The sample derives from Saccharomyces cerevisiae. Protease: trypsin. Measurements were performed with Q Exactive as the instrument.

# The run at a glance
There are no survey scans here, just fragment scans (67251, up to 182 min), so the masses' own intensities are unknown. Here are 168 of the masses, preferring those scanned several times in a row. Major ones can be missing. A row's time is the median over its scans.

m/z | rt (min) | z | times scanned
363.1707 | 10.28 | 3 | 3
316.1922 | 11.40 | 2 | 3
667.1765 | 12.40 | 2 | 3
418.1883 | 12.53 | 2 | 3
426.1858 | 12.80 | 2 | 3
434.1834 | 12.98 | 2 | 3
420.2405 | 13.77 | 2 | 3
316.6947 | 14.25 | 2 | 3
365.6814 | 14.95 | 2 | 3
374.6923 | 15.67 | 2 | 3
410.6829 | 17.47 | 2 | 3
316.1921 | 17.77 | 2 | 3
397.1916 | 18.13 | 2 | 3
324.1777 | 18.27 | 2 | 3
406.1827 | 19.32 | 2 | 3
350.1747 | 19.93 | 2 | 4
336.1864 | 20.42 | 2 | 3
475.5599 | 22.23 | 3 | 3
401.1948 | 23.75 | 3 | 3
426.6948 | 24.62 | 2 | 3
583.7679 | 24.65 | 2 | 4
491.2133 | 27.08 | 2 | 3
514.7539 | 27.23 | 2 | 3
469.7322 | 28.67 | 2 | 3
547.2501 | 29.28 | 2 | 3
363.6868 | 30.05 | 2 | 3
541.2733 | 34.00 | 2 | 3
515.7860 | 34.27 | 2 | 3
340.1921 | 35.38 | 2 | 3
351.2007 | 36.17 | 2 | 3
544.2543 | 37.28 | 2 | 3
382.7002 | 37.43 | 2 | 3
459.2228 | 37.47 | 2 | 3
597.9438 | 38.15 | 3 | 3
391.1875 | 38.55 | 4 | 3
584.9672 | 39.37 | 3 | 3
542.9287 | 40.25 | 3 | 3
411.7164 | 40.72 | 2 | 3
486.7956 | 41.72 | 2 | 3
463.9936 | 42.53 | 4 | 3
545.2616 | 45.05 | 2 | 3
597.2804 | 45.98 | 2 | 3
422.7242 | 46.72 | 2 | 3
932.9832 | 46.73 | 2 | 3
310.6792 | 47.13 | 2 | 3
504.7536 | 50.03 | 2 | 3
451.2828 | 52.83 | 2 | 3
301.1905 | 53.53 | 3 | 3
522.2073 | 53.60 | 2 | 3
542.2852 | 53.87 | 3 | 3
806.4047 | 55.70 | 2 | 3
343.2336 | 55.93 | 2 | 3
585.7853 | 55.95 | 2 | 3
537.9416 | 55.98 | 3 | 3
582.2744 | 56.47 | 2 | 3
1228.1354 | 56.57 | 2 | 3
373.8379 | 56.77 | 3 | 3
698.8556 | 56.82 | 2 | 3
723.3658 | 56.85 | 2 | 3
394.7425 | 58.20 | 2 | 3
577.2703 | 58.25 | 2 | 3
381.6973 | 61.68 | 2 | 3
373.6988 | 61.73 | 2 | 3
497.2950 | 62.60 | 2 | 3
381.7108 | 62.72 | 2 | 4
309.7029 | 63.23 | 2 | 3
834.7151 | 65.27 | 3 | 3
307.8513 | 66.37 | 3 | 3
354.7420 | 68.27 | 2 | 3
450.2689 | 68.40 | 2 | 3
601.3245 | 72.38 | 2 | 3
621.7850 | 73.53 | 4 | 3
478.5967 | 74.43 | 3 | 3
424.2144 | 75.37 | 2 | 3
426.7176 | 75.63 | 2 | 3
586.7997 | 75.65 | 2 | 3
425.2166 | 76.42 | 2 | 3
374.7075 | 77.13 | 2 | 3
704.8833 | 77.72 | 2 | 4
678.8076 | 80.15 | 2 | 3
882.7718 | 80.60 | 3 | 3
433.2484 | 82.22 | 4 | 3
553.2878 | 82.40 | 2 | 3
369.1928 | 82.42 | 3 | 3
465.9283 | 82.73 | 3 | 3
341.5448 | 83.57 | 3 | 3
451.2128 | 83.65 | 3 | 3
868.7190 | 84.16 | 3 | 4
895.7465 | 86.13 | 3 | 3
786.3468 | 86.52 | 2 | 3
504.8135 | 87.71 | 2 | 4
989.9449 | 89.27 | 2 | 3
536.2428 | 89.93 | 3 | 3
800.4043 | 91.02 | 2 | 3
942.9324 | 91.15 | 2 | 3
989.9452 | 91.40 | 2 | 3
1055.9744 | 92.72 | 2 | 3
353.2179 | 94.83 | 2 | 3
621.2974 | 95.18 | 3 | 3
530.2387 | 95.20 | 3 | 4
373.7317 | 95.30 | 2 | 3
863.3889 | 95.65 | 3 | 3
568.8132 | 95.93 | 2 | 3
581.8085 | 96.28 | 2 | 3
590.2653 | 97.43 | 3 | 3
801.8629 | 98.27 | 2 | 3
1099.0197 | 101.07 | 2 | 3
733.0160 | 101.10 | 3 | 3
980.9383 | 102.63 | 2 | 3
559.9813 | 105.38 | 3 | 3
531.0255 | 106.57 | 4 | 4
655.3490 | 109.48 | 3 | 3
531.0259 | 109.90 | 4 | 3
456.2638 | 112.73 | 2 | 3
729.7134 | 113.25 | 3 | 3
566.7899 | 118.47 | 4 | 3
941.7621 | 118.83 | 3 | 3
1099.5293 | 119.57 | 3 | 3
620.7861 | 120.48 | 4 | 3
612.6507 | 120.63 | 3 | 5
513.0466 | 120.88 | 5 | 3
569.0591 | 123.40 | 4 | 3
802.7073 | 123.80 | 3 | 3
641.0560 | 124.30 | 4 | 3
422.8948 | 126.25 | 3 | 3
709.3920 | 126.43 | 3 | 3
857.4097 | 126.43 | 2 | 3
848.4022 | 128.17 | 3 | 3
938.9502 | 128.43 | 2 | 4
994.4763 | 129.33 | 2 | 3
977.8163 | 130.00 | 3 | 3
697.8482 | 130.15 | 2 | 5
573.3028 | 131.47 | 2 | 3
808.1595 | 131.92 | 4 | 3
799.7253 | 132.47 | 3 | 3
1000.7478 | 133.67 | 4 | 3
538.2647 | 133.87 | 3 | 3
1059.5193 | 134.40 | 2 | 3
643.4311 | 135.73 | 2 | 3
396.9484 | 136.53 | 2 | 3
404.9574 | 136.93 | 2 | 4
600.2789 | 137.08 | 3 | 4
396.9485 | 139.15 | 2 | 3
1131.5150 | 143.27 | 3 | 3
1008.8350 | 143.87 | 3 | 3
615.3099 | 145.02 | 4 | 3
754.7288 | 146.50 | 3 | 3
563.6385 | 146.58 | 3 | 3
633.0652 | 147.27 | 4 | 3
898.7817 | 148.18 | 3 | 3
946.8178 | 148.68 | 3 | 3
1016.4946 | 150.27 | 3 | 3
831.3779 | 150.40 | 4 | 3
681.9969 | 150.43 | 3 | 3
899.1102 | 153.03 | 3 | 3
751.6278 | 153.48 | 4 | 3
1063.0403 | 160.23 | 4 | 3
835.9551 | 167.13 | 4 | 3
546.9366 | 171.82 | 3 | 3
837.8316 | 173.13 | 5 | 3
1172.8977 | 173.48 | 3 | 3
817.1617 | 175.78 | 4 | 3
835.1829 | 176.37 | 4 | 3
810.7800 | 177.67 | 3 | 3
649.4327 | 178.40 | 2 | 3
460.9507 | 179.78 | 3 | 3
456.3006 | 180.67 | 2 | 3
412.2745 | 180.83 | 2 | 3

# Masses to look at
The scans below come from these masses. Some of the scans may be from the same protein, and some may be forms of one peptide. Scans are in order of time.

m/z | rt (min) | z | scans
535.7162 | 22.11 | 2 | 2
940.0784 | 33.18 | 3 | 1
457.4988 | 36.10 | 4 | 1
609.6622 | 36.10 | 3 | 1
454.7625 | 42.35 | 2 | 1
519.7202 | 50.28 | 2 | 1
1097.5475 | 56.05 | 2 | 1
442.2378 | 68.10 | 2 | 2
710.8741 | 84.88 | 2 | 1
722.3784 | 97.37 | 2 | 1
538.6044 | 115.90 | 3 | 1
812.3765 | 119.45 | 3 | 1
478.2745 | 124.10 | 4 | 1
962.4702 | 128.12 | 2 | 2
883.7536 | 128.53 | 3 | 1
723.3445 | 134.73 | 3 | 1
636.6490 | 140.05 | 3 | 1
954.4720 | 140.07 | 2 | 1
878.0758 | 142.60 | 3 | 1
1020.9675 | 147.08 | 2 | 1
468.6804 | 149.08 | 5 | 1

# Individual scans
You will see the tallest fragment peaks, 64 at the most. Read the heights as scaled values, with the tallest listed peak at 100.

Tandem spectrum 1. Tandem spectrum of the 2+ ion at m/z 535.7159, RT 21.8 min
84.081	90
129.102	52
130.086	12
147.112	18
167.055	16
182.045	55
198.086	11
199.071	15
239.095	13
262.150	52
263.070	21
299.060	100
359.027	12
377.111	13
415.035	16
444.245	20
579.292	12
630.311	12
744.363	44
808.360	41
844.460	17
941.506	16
Peak labels: 199.071 b2-CH4SO+ | 262.150 y2+ | 263.070 b2+ | 377.111 b3+ | 579.292 y5+ | 744.363 y7-CH4SO+ | 808.360 y7+
Assignment: DM[Oxidation]NDM[Oxidation]AVSR
Assignment confidence: 99%
From: ATPase GET3 (GET3, Q12154)

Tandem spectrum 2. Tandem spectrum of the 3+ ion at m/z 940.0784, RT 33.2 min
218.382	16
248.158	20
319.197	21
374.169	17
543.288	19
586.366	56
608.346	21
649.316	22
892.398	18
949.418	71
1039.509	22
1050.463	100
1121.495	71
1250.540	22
Peak labels: 248.158 y2+ | 319.197 y3+ | 374.169 b4+ | 649.316 y6+ | 892.398 y8+ | 949.418 y9+ | 1050.463 y10+ | 1121.495 y11+ | 1250.540 y12+
Assignment: GSQTTTNDSKEESTTEATGNESQDATK via the M+1 peak
Assignment confidence: 65%
Close rivals: SGQTTTNDSKEESTTEATGNESQDATK via the M+1 peak [20%]
From: Nucleoporin NUP2 (NUP2, P32499), if the peptide is right

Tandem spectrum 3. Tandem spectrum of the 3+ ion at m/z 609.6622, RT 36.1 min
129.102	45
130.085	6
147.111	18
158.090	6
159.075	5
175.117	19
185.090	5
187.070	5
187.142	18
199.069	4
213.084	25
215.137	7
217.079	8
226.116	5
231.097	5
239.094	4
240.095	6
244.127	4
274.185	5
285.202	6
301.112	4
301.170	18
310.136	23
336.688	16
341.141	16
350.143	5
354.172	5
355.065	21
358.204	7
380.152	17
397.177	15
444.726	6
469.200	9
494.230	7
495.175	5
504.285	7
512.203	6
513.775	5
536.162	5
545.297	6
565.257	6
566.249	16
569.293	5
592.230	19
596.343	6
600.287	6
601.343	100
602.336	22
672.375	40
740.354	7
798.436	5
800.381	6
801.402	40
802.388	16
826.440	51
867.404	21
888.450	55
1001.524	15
Peak labels: 158.090 y1-NH3+ | 175.117 y1+ | 185.090 internal PS | 199.069 internal DT-H2O | 213.084 internal TE-H2O | 217.079 internal DT | 231.097 internal TE | 285.202 b2+ | 301.170 y5++ | 336.688 y6++ | 444.726 y8++ | 504.285 y4+ | 513.775 b9++ | 569.293 b10-H2O++ | 596.343 b5+ | 601.343 y5+ | 672.375 y6+ | 798.436 a7+ | 801.402 y7+ | 826.440 b7+ | 888.450 y8+ | 1001.524 y9+
Assignment: KRPVDTEISEAPSNKR
Assignment confidence: 99%
From: Ubiquitin-activating enzyme E1-like (UBA2, P52488)

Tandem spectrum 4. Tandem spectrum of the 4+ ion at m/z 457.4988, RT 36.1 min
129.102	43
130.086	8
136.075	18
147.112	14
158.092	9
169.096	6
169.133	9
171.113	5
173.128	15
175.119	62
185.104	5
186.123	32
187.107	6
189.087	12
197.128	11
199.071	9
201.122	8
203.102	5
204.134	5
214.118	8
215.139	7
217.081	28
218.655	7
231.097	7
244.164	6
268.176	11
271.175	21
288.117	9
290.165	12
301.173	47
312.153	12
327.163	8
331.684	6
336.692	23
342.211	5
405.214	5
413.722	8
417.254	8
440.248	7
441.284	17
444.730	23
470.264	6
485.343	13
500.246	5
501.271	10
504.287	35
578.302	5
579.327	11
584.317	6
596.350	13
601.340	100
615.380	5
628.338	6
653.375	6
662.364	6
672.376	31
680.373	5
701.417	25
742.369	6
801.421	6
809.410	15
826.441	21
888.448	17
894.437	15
The same neutral mass as scan 3, in a different charge state and at about the same time. Recurring here: that scan's y1+, y4+, y5+, y5++, y6+, y6++, y8+ and y8++.
Peak labels: 158.092 y1-NH3+ | 169.096 internal AP | 169.133 internal PV-CO | 173.128 internal IS-CO | 175.119 y1+ | 189.087 internal DT-CO | 197.128 internal PV | 199.071 internal DT-H2O | 201.122 internal IS | 203.102 internal TE-CO | 217.081 internal DT | 231.097 internal TE | 268.176 b2-NH3+ | 288.117 internal SEA | 290.165 b5-NH3++ | 301.173 y5++ | 312.153 internal PVD | 336.692 y6++ | 405.214 b7-NH3++ | 413.722 b7++ | 417.254 y3+ | 444.730 y8++ | 470.264 b8++ | 501.271 y9++ | 504.287 y4+ | 578.302 b10++ | 579.327 b5-NH3+ | 584.317 y5-NH3+ | 596.350 b5+ | 601.340 y5+ | 672.376 y6+ | 680.373 b6-NH3+ | 801.421 y7+ | 809.410 b7-NH3+ | 826.441 b7+ | 888.448 y8+
Assignment: KRPVDTEISEAPSNKR
Assignment confidence: 99%
From: Ubiquitin-activating enzyme E1-like (UBA2, P52488)

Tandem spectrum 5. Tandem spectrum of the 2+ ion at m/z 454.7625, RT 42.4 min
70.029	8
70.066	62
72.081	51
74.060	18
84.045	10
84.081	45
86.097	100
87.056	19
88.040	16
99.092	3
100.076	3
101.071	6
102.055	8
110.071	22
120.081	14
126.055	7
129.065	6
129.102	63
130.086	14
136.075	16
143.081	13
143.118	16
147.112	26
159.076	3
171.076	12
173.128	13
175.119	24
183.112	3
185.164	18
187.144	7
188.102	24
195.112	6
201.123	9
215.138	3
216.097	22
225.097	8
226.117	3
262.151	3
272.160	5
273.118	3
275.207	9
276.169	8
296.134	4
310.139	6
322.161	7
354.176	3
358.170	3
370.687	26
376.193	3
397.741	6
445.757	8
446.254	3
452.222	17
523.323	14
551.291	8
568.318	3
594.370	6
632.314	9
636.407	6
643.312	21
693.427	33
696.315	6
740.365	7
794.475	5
Peak labels: 74.060 Imm-T | 84.081 Imm-K-NH3 | 86.097 Imm-L/I | 87.056 a1+ | 120.081 Imm-F | 129.102 y1-H2O+ | 130.086 y1-NH3+ | 147.112 y1+ | 188.102 a2+ | 216.097 b2+ | 272.160 internal TGL | 273.118 b3+ | 275.207 y2+ | 397.741 y7++ | 445.757 precursor-H2O++ | 446.254 precursor-NH3++ | 523.323 y4+ | 636.407 y5+ | 693.427 y6+ | 794.475 y7+
Assignment: NTGLTFKK
Assignment confidence: 99%
From: Proteasome subunit beta type-7 (PRE4, P30657)

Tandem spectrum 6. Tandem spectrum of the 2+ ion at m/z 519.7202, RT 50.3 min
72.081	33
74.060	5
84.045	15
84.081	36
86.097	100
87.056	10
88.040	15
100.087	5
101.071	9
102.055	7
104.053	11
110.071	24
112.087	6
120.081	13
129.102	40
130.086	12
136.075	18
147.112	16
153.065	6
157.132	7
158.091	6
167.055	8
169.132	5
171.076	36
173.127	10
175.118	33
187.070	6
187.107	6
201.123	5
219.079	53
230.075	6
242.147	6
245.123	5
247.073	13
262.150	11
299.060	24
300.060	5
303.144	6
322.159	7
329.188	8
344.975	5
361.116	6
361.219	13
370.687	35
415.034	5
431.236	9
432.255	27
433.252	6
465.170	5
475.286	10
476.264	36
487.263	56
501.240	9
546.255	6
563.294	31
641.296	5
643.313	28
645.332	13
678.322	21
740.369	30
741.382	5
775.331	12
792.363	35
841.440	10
Peak labels: 72.081 Imm-V | 87.056 Imm-N | 88.040 a1+ | 104.053 Imm-M | 112.087 Imm-R-NH3 | 158.091 y1-NH3+ | 175.118 y1+ | 219.079 a2+ | 245.123 y2-NH3+ | 247.073 b2+ | 262.150 y2+ | 361.116 b3+ | 361.219 y3+ | 432.255 y4+ | 563.294 y5+ | 678.322 y6+ | 775.331 y7-NH3+ | 792.363 y7+
Assignment: DMNDMAVSR
Assignment confidence: 99%
From: ATPase GET3 (GET3, Q12154)

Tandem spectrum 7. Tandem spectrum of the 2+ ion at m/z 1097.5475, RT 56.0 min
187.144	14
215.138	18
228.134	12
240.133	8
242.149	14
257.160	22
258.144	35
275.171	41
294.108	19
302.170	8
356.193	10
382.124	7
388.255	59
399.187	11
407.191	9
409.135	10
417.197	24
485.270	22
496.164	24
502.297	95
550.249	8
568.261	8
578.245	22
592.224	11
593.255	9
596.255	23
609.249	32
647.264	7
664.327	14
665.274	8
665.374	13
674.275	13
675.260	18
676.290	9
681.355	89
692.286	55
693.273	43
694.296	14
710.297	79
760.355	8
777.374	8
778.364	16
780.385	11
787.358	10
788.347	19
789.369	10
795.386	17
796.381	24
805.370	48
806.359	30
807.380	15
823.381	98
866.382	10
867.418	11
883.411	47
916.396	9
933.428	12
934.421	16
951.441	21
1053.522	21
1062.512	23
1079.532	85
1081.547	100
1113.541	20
Peak labels: nothing assigned
Assignment: no confident match

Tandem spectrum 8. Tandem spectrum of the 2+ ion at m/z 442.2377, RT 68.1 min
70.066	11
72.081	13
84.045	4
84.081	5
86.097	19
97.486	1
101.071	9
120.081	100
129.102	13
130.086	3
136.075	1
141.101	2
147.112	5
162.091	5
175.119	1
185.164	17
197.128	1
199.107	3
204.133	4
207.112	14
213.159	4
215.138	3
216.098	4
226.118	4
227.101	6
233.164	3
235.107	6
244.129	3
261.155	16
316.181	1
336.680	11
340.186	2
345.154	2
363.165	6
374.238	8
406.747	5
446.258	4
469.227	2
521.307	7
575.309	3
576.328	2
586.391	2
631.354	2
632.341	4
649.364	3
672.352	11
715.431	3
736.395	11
Peak labels: 84.045 Imm-Q-NH3 | 84.081 Imm-K-NH3 | 86.097 Imm-L/I | 101.071 Imm-Q | 120.081 Imm-F | 129.102 y1-H2O+ | 130.086 y1-NH3+ | 147.112 y1+ | 207.112 a2+ | 216.098 internal SQ | 235.107 b2+ | 244.129 y2-NH3+ | 261.155 y2+ | 345.154 b3-H2O+ | 363.165 b3+ | 374.238 y3+ | 521.307 y4+ | 632.341 y5-NH3+ | 649.364 y5+ | 736.395 y6+
Assignment: FSQFLNK
Assignment confidence: 99%
From: ATPase GET3 (GET3, Q12154)

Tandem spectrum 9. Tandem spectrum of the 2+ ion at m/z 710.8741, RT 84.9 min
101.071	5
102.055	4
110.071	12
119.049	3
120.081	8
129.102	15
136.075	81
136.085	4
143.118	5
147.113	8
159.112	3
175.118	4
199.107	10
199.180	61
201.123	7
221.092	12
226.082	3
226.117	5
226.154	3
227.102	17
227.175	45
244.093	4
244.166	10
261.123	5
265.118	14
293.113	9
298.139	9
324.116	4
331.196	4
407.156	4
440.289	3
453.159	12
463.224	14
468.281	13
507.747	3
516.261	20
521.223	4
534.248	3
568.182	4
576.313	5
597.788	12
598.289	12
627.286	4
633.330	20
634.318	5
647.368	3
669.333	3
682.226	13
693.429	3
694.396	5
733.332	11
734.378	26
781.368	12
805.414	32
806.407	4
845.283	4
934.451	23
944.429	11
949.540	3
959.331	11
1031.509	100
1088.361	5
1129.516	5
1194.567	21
Peak labels: 102.055 Imm-E | 136.075 Imm-Y | 175.118 y1+ | 199.107 internal PE-CO | 199.180 a2+ | 201.123 internal IS | 227.102 internal PE | 227.175 b2+ | 261.123 internal YP | 298.139 internal PEA | 463.224 y4+ | 507.747 y10-NH3++ | 516.261 y10++ | 576.313 y5+ | 597.788 y11++ | 598.289 y11++ isotope | 633.330 y6+ | 734.378 y7+ | 805.414 y8+ | 934.451 y9+ | 1031.509 y10+ | 1194.567 y11+
Assignment: LIYPEATGISSNR
Assignment confidence: 99%
From: Transcriptional regulatory protein RXT2 (RXT2, P38255)
Another precursor seems to contribute: YENAYFIDDSGK/2 at m/z 711.32, with 147.113 y1+ | 293.113 b2+ | 407.156 b3+ | 521.223 y5+ | 781.368 y7+ | 944.429 y8+ | 1129.516 y10+

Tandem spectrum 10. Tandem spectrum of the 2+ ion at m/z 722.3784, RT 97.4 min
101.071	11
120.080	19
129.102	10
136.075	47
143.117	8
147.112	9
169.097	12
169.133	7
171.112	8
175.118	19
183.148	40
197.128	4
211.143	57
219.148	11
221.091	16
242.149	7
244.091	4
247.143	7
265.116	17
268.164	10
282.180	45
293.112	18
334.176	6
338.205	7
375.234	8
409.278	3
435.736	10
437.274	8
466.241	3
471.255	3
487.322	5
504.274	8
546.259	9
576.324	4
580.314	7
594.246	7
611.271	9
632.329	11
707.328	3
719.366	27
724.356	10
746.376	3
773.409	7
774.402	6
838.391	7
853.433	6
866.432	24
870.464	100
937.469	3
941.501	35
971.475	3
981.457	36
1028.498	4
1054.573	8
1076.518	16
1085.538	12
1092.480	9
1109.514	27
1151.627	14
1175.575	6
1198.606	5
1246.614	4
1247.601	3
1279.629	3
Peak labels: 129.102 y1-H2O+ | 136.075 Imm-Y | 147.112 y1+ | 265.116 a2+ | 282.180 internal PLA | 293.112 b2+ | 435.736 y8++ | 471.255 y9++ | 487.322 y4+ | 576.324 y11++ | 611.271 internal PGNDNL | 632.329 y12-NH3++ | 773.409 y7+ | 853.433 y8-NH3+ | 870.464 y8+ | 941.501 y9+ | 1054.573 y10+ | 1151.627 y11+ | 1279.629 b12-H2O+
Assignment: YEPLAPGNDNLIK
Assignment confidence: 99%
From: Nucleoporin NUP2 (NUP2, P32499)

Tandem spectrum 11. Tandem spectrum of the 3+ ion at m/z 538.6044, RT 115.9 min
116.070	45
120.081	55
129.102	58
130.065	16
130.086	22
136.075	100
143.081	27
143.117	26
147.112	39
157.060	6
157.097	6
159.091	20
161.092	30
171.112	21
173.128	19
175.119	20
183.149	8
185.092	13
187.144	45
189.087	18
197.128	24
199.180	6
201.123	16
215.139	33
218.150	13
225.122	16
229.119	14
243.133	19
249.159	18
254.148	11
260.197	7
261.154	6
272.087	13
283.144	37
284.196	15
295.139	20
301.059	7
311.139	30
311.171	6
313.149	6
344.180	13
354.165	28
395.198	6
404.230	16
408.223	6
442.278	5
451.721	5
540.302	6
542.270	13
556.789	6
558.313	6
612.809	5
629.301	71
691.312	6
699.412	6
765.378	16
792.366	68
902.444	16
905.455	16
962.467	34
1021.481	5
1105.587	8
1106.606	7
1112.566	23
Peak labels: 129.102 y1-H2O+ | 130.086 y1-NH3+ | 147.112 y1+ | 159.091 Imm-W | 161.092 a2+ | 189.087 b2+ | 201.123 y2-NH3+ | 218.150 y2+ | 404.230 y3+ | 451.721 y7++ | 556.789 y9++ | 765.378 y6+ | 902.444 y7+ | 1112.566 y9+
Assignment: STPSQPIHC[Methylthio]IVWAK via the M+1 peak
Assignment confidence: 99%
From: Ubiquitin-activating enzyme E1-like (UBA2, P52488)

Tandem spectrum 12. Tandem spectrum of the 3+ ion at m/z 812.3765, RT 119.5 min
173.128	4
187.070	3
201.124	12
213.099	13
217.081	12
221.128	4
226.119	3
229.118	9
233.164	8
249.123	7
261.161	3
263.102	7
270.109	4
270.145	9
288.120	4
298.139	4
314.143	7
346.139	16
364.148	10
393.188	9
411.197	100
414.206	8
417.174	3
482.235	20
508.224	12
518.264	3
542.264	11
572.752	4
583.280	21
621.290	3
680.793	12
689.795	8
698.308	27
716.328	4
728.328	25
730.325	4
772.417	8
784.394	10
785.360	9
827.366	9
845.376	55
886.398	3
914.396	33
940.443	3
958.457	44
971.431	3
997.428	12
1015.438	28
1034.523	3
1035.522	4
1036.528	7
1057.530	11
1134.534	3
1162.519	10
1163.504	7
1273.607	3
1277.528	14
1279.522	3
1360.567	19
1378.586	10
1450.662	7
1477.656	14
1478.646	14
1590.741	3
Peak labels: 173.128 internal TV-CO | 187.070 internal GE | 201.124 internal TV | 213.099 y2+ | 217.081 internal DT | 221.128 internal TF-CO | 233.164 internal IF-CO | 249.123 internal TF | 261.161 internal IF | 263.102 internal FD | 270.109 internal GET-H2O | 270.145 internal TAP | 288.120 internal GET | 314.143 y3+ | 346.139 internal TFD-H2O | 364.148 internal TFD | 393.188 b7++ | 411.197 y4+ | 414.206 b3+ | 482.235 y5+ | 508.224 b9++ | 542.264 b4+ | 572.752 b10-H2O++ | 583.280 y6+ | 680.793 b12-H2O++ | 689.795 b12++ | 698.308 y7+ | 728.328 b6+ | 730.325 b13-H2O++ | 785.360 b7+ | 827.366 y8-H2O+ | 845.376 y8+ | 886.398 a8+ | 914.396 b8+ | 940.443 y9-H2O+ | 958.457 y9+ | 997.428 b9-H2O+ | 1015.438 b9+ | 1057.530 y10+ | 1162.519 b10+ | 1273.607 y12+ | 1277.528 b11+ | 1360.567 b12-H2O+ | 1378.586 b12+ | 1477.656 b13+ | 1478.646 b13+ isotope | 1590.741 b14+
Assignment: RQEQGEGETFDTVIFDTAPTGH
Assignment confidence: 99%
From: ATPase GET3 (GET3, Q12154)

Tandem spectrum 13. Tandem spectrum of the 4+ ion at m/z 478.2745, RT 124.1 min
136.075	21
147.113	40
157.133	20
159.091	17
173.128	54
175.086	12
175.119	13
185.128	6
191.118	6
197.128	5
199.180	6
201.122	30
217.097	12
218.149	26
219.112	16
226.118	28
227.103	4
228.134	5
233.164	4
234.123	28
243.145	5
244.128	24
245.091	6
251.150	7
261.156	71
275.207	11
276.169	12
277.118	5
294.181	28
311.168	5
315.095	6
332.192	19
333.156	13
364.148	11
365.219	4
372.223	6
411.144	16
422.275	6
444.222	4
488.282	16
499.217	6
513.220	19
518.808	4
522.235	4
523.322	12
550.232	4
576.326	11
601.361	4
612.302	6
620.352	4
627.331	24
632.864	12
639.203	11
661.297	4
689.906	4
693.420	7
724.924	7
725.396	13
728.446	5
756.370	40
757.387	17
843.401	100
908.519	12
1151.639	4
Against scan 5, this peptide measures about 1001.56 Da heavier. Shared peaks include that scan's y1+, y2+, y4+ and y6+.
Peak labels: 147.113 y1+ | 234.123 a2+ | 245.091 b2-NH3+ | 275.207 y2+ | 422.275 y3+ | 444.222 b4-H2O+ | 518.808 y9++ | 523.322 y4+ | 576.326 y10++ | 632.864 y11++ | 693.420 y6+ | 724.924 y13++ | 908.519 y8+ | 1151.639 y10+
Assignment: NFSLAIIDKNTGLTFKK
Assignment confidence: 99%
From: Proteasome subunit beta type-7 (PRE4, P30657)

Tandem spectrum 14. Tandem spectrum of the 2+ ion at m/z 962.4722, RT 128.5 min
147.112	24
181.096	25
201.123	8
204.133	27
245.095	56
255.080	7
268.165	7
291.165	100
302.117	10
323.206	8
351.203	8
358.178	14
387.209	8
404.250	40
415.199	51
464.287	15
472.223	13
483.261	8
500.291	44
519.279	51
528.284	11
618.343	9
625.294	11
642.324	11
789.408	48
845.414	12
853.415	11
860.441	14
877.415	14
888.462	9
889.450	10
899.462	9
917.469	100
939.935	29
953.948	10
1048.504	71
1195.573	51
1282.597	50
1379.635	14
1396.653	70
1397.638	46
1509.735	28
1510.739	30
Peak labels: 147.112 y1+ | 201.123 internal IS | 204.133 y2+ | 245.095 internal PM[Oxidation] | 268.165 b3+ | 291.165 y3+ | 302.117 internal GPM[Oxidation] | 351.203 b4-CH4SO+ | 358.178 internal PM[Oxidation]L | 404.250 y4+ | 415.199 b4+ | 464.287 b5-CH4SO+ | 472.223 internal PM[Oxidation]LN | 500.291 a5+ | 519.279 y5+ | 528.284 b5+ | 618.343 y6+ | 625.294 b6-NH3+ | 642.324 b6+ | 789.408 y8+ | 845.414 y17-CH4SO++ | 860.441 y9+ | 877.415 y17++ | 899.462 y10-H2O+ | 917.469 y10+ | 953.948 precursor-NH3++ | 1048.504 y11+ | 1195.573 y12+ | 1282.597 y13+ | 1379.635 y14-NH3+ | 1396.653 y14+ | 1509.735 y15+ | 1510.739 y15+ isotope
Assignment: LGPM[Oxidation]LNSFMGAGNVDISGK
Assignment confidence: 99%
From: ATPase GET3 (GET3, Q12154)

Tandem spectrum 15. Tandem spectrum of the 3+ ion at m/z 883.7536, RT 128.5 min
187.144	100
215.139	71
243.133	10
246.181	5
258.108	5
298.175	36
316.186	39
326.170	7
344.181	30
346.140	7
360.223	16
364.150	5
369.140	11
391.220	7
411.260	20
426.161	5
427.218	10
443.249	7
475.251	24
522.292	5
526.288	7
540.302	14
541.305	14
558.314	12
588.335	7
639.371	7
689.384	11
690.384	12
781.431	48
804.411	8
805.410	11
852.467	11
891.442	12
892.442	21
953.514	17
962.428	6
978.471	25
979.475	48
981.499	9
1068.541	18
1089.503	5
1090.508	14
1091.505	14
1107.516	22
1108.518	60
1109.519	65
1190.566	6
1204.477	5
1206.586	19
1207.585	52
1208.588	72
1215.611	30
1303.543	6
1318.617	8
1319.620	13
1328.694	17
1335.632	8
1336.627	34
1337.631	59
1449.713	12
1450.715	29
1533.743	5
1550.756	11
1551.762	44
Peak labels: 258.108 b2+ | 369.140 b3-NH3+ | 391.220 y7++ | 426.161 b4-NH3+ | 781.431 y7+ | 852.467 y8+ | 953.514 y9+ | 1068.541 y10+ | 1204.477 b11-H2O+ | 1215.611 y11+ | 1303.543 b12-H2O+ | 1328.694 y12+
Assignment: QEQGEGETFDTVIFDTAPTGHTLR
Assignment confidence: 90%
From: ATPase GET3 (GET3, Q12154)

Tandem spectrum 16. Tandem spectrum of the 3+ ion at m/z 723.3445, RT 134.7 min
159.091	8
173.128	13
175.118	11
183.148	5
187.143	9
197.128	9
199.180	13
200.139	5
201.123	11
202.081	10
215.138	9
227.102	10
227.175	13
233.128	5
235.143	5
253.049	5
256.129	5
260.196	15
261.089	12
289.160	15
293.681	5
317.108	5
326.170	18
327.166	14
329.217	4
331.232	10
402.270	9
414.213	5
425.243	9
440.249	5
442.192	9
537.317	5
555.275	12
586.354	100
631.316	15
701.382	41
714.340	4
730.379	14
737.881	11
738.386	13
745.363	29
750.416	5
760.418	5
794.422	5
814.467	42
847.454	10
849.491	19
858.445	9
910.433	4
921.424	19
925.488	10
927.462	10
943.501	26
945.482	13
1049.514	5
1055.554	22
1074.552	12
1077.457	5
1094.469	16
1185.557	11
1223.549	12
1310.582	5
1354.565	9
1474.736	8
Peak labels: 173.128 internal VT-CO | 201.123 internal VT | 256.129 internal PSA | 260.196 y2+ | 261.089 internal ME | 293.681 y6++ | 326.170 internal IDP | 327.166 internal PSAA | 329.217 b3+ | 331.232 y3+ | 402.270 y4+ | 440.249 internal PSAAL | 586.354 y6+ | 631.316 b6+ | 701.382 y7+ | 745.363 b7+ | 814.467 y8+ | 858.445 b8+ | 925.488 y9-H2O+ | 927.462 b9-H2O+ | 943.501 y9+ | 945.482 b9+ | 1074.552 y10+ | 1077.457 b10-NH3+ | 1094.469 b10+ | 1223.549 y11+ | 1310.582 y12+ | 1354.565 b12+
Assignment: KVTGMNNLSC[Methylthio]MEIDPSAALK
Assignment confidence: 99%
From: ATPase GET3 (GET3, Q12154)

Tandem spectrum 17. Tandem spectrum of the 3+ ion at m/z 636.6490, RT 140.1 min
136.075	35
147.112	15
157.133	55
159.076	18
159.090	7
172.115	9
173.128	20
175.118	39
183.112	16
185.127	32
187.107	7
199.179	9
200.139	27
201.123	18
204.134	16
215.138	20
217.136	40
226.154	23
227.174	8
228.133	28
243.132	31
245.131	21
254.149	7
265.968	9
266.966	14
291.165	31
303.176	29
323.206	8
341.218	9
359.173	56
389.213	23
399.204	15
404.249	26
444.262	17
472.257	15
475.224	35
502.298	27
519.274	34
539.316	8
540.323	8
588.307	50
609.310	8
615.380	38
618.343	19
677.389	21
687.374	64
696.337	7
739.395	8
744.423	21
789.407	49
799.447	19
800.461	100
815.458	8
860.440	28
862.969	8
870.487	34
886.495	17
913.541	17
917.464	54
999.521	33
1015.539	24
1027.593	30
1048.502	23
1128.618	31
Compared with scan 14, the neutral mass is about 16.00 Da lighter. Shared peaks include that scan's y1+, y2+, y3+, y4+, y5+, y6+, y8+ and y10+. Shifted by that mass: that scan's b4+ to 399.204.
Peak labels: 147.112 y1+ | 187.107 y2-NH3+ | 204.134 y2+ | 291.165 y3+ | 359.173 internal MLN | 399.204 b4+ | 404.249 y4+ | 519.274 y5+ | 609.310 b6-NH3+ | 618.343 y6+ | 696.337 b7-NH3+ | 789.407 y8+ | 917.464 y10+
Assignment: LGPMLNSFMGAGNVDISGK
Assignment confidence: 99%
From: ATPase GET3 (GET3, Q12154)
Another precursor seems to contribute: ALLEEPKLEAAELLVDR/3 at m/z 637.03, with 175.118 y1+ | 185.127 b2+ | 389.213 y3+ | 502.298 y4+ | 615.380 y5+ | 744.423 y6+ | 815.458 y7+ | 886.495 y8+ | 1015.539 y9+ | 1128.618 y10+

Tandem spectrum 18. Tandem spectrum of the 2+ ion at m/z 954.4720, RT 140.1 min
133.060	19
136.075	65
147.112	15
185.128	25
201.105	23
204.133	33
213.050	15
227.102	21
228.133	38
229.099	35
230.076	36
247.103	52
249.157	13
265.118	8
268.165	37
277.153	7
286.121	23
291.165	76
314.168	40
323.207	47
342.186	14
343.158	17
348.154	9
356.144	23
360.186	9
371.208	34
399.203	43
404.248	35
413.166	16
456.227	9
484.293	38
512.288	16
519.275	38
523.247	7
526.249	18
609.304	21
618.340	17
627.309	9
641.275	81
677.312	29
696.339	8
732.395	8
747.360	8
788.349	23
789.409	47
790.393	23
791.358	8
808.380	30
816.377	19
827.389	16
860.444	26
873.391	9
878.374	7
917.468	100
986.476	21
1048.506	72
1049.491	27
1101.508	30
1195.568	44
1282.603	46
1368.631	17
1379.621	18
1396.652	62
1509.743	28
The same neutral mass as scan 17, at another charge and at about the same time. The peaks in common include scan 17's y1+, y2+, y3+, y4+, y5+, y6+, y8+ and y10+.
Peak labels: 147.112 y1+ | 201.105 internal PM-CO | 204.133 y2+ | 228.133 internal LN | 229.099 internal PM | 268.165 b3+ | 286.121 internal GPM | 291.165 y3+ | 342.186 internal PML | 371.208 a4+ | 399.203 b4+ | 404.248 y4+ | 456.227 internal PMLN | 484.293 a5+ | 512.288 b5+ | 519.275 y5+ | 609.304 b6-NH3+ | 618.340 y6+ | 696.339 b7-NH3+ | 732.395 y7+ | 789.409 y8+ | 860.444 b8+ | 917.468 y10+ | 1048.506 b10+ | 1101.508 b11-H2O+ | 1195.568 y12+ | 1282.603 y13+ | 1379.621 y14-NH3+ | 1396.652 y14+ | 1509.743 y15+
Assignment: LGPMLNSFMGAGNVDISGK
Assignment confidence: 99%
From: ATPase GET3 (GET3, Q12154)

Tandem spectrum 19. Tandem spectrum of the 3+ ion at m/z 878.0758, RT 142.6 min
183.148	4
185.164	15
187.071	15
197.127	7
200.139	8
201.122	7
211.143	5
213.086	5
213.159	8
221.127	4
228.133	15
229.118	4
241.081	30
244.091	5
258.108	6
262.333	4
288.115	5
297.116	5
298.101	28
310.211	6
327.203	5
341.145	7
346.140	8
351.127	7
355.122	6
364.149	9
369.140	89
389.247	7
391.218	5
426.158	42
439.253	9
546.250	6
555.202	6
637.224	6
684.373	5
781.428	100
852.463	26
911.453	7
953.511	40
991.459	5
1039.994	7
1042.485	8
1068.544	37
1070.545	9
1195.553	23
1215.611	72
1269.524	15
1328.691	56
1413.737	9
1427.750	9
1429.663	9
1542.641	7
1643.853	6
Against scan 15, this peptide measures about 17.03 Da lighter. The peaks in common include that scan's y7+, y7++, y8+, y9+, y10+, y11+ and y12+. Moved by the same mass: that scan's b2+ to 241.081.
Peak labels: 185.164 internal VI-CO | 187.071 internal GE | 201.122 internal TV | 213.086 a2+ | 213.159 internal VI | 241.081 b2+ | 244.091 internal GEG | 258.108 internal EQ | 288.115 internal GET | 341.145 a3+ | 346.140 internal TFD-H2O | 351.127 b3-H2O+ | 364.149 internal TFD | 369.140 b3+ | 389.247 y3+ | 391.218 y7++ | 426.158 b4+ | 555.202 b5+ | 684.373 y6+ | 781.428 y7+ | 852.463 y8+ | 953.511 y9+ | 1068.544 y10+ | 1215.611 y11+ | 1328.691 y12+ | 1427.750 y13+ | 1643.853 y15+
Assignment: [Gln->pyro-Glu]-QEQGEGETFDTVIFDTAPTGHTLR
Assignment confidence: 99%
From: ATPase GET3 (GET3, Q12154)

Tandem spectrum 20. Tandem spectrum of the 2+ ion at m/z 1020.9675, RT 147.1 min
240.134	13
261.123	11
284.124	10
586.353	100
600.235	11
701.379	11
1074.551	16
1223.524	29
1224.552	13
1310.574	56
Peak labels: 240.134 b3-H2O+ | 586.353 y6+ | 600.235 b6-NH3+ | 701.379 y7+ | 1074.551 y10+ | 1310.574 y12+
Assignment: VTGMNNLSC[Methylthio]MEIDPSAALK via the M+1 peak
Assignment confidence: 90%
From: ATPase GET3 (GET3, Q12154)

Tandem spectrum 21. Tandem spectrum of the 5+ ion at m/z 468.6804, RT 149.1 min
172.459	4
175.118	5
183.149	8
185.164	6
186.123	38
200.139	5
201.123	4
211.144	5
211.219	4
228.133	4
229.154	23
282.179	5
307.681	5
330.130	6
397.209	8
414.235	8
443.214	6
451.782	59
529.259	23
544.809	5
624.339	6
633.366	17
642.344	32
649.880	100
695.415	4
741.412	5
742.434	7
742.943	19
Peak labels: 175.118 y1+ | 183.149 internal PL-CO | 186.123 internal GK | 200.139 b2+ | 211.144 internal PL | 282.179 b3-NH3+ | 330.130 internal VDD | 397.209 b4-NH3+ | 414.235 b4+ | 443.214 internal VDDL | 451.782 y7++ | 529.259 b5+ | 544.809 y9++ | 624.339 b6-H2O+ | 633.366 y5+ | 642.344 b6+ | 649.880 y11++ | 741.412 b7+ | 742.434 y13++
Assignment: AKVDDLVLGKPLADLRPLFTR via the M+2 peak
Assignment confidence: 99%
From: Nucleoporin NUP2 (NUP2, P32499)

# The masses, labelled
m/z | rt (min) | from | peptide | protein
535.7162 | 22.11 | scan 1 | DM[Oxidation]NDM[Oxidation]AVSR | GET3
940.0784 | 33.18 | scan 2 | GSQTTTNDSKEESTTEATGNESQDATK via the M+1 peak (uncertain) | NUP2, if the peptide is right
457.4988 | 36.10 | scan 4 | KRPVDTEISEAPSNKR | UBA2
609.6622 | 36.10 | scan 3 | KRPVDTEISEAPSNKR | UBA2
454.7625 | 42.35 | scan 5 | NTGLTFKK | PRE4
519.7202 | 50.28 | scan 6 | DMNDMAVSR | GET3
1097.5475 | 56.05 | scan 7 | unknown | -
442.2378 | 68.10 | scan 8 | FSQFLNK | GET3
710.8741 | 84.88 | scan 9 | LIYPEATGISSNR | RXT2
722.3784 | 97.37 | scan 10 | YEPLAPGNDNLIK | NUP2
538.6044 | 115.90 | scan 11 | STPSQPIHC[Methylthio]IVWAK via the M+1 peak | UBA2
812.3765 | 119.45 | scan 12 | RQEQGEGETFDTVIFDTAPTGH | GET3
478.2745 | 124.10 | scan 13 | NFSLAIIDKNTGLTFKK | PRE4
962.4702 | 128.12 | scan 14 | LGPM[Oxidation]LNSFMGAGNVDISGK | GET3
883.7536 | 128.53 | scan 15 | QEQGEGETFDTVIFDTAPTGHTLR | GET3
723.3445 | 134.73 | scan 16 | KVTGMNNLSC[Methylthio]MEIDPSAALK | GET3
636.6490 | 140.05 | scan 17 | LGPMLNSFMGAGNVDISGK | GET3
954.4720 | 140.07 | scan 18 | LGPMLNSFMGAGNVDISGK | GET3
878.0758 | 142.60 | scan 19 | [Gln->pyro-Glu]-QEQGEGETFDTVIFDTAPTGHTLR | GET3
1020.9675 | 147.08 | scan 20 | VTGMNNLSC[Methylthio]MEIDPSAALK via the M+1 peak | GET3
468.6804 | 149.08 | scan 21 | AKVDDLVLGKPLADLRPLFTR via the M+2 peak | NUP2

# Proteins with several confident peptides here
- Scans 1, 6, 8, 12, 14, 15, 16, 17, 18, 19 and 20: 7 peptides of ATPase GET3 (GET3, Q12154). These scans cover residues 76-104, 151-175, 197-215 and 330-336 of its 354 residues.
- Scans 3, 4 and 11: 2 peptides of Ubiquitin-activating enzyme E1-like (UBA2, P52488). These scans cover residues 181-194 and 605-620 of its 636 residues.
- Scans 5 and 13: 2 peptides of Proteasome subunit beta type-7 (PRE4, P30657). These scans cover residues 227-243 of its 266 residues.
- Scans 10 and 21: 2 peptides of Nucleoporin NUP2 (NUP2, P32499). These scans cover residues 102-122 and 670-682 of its 720 residues. Scan 2 may belong here too.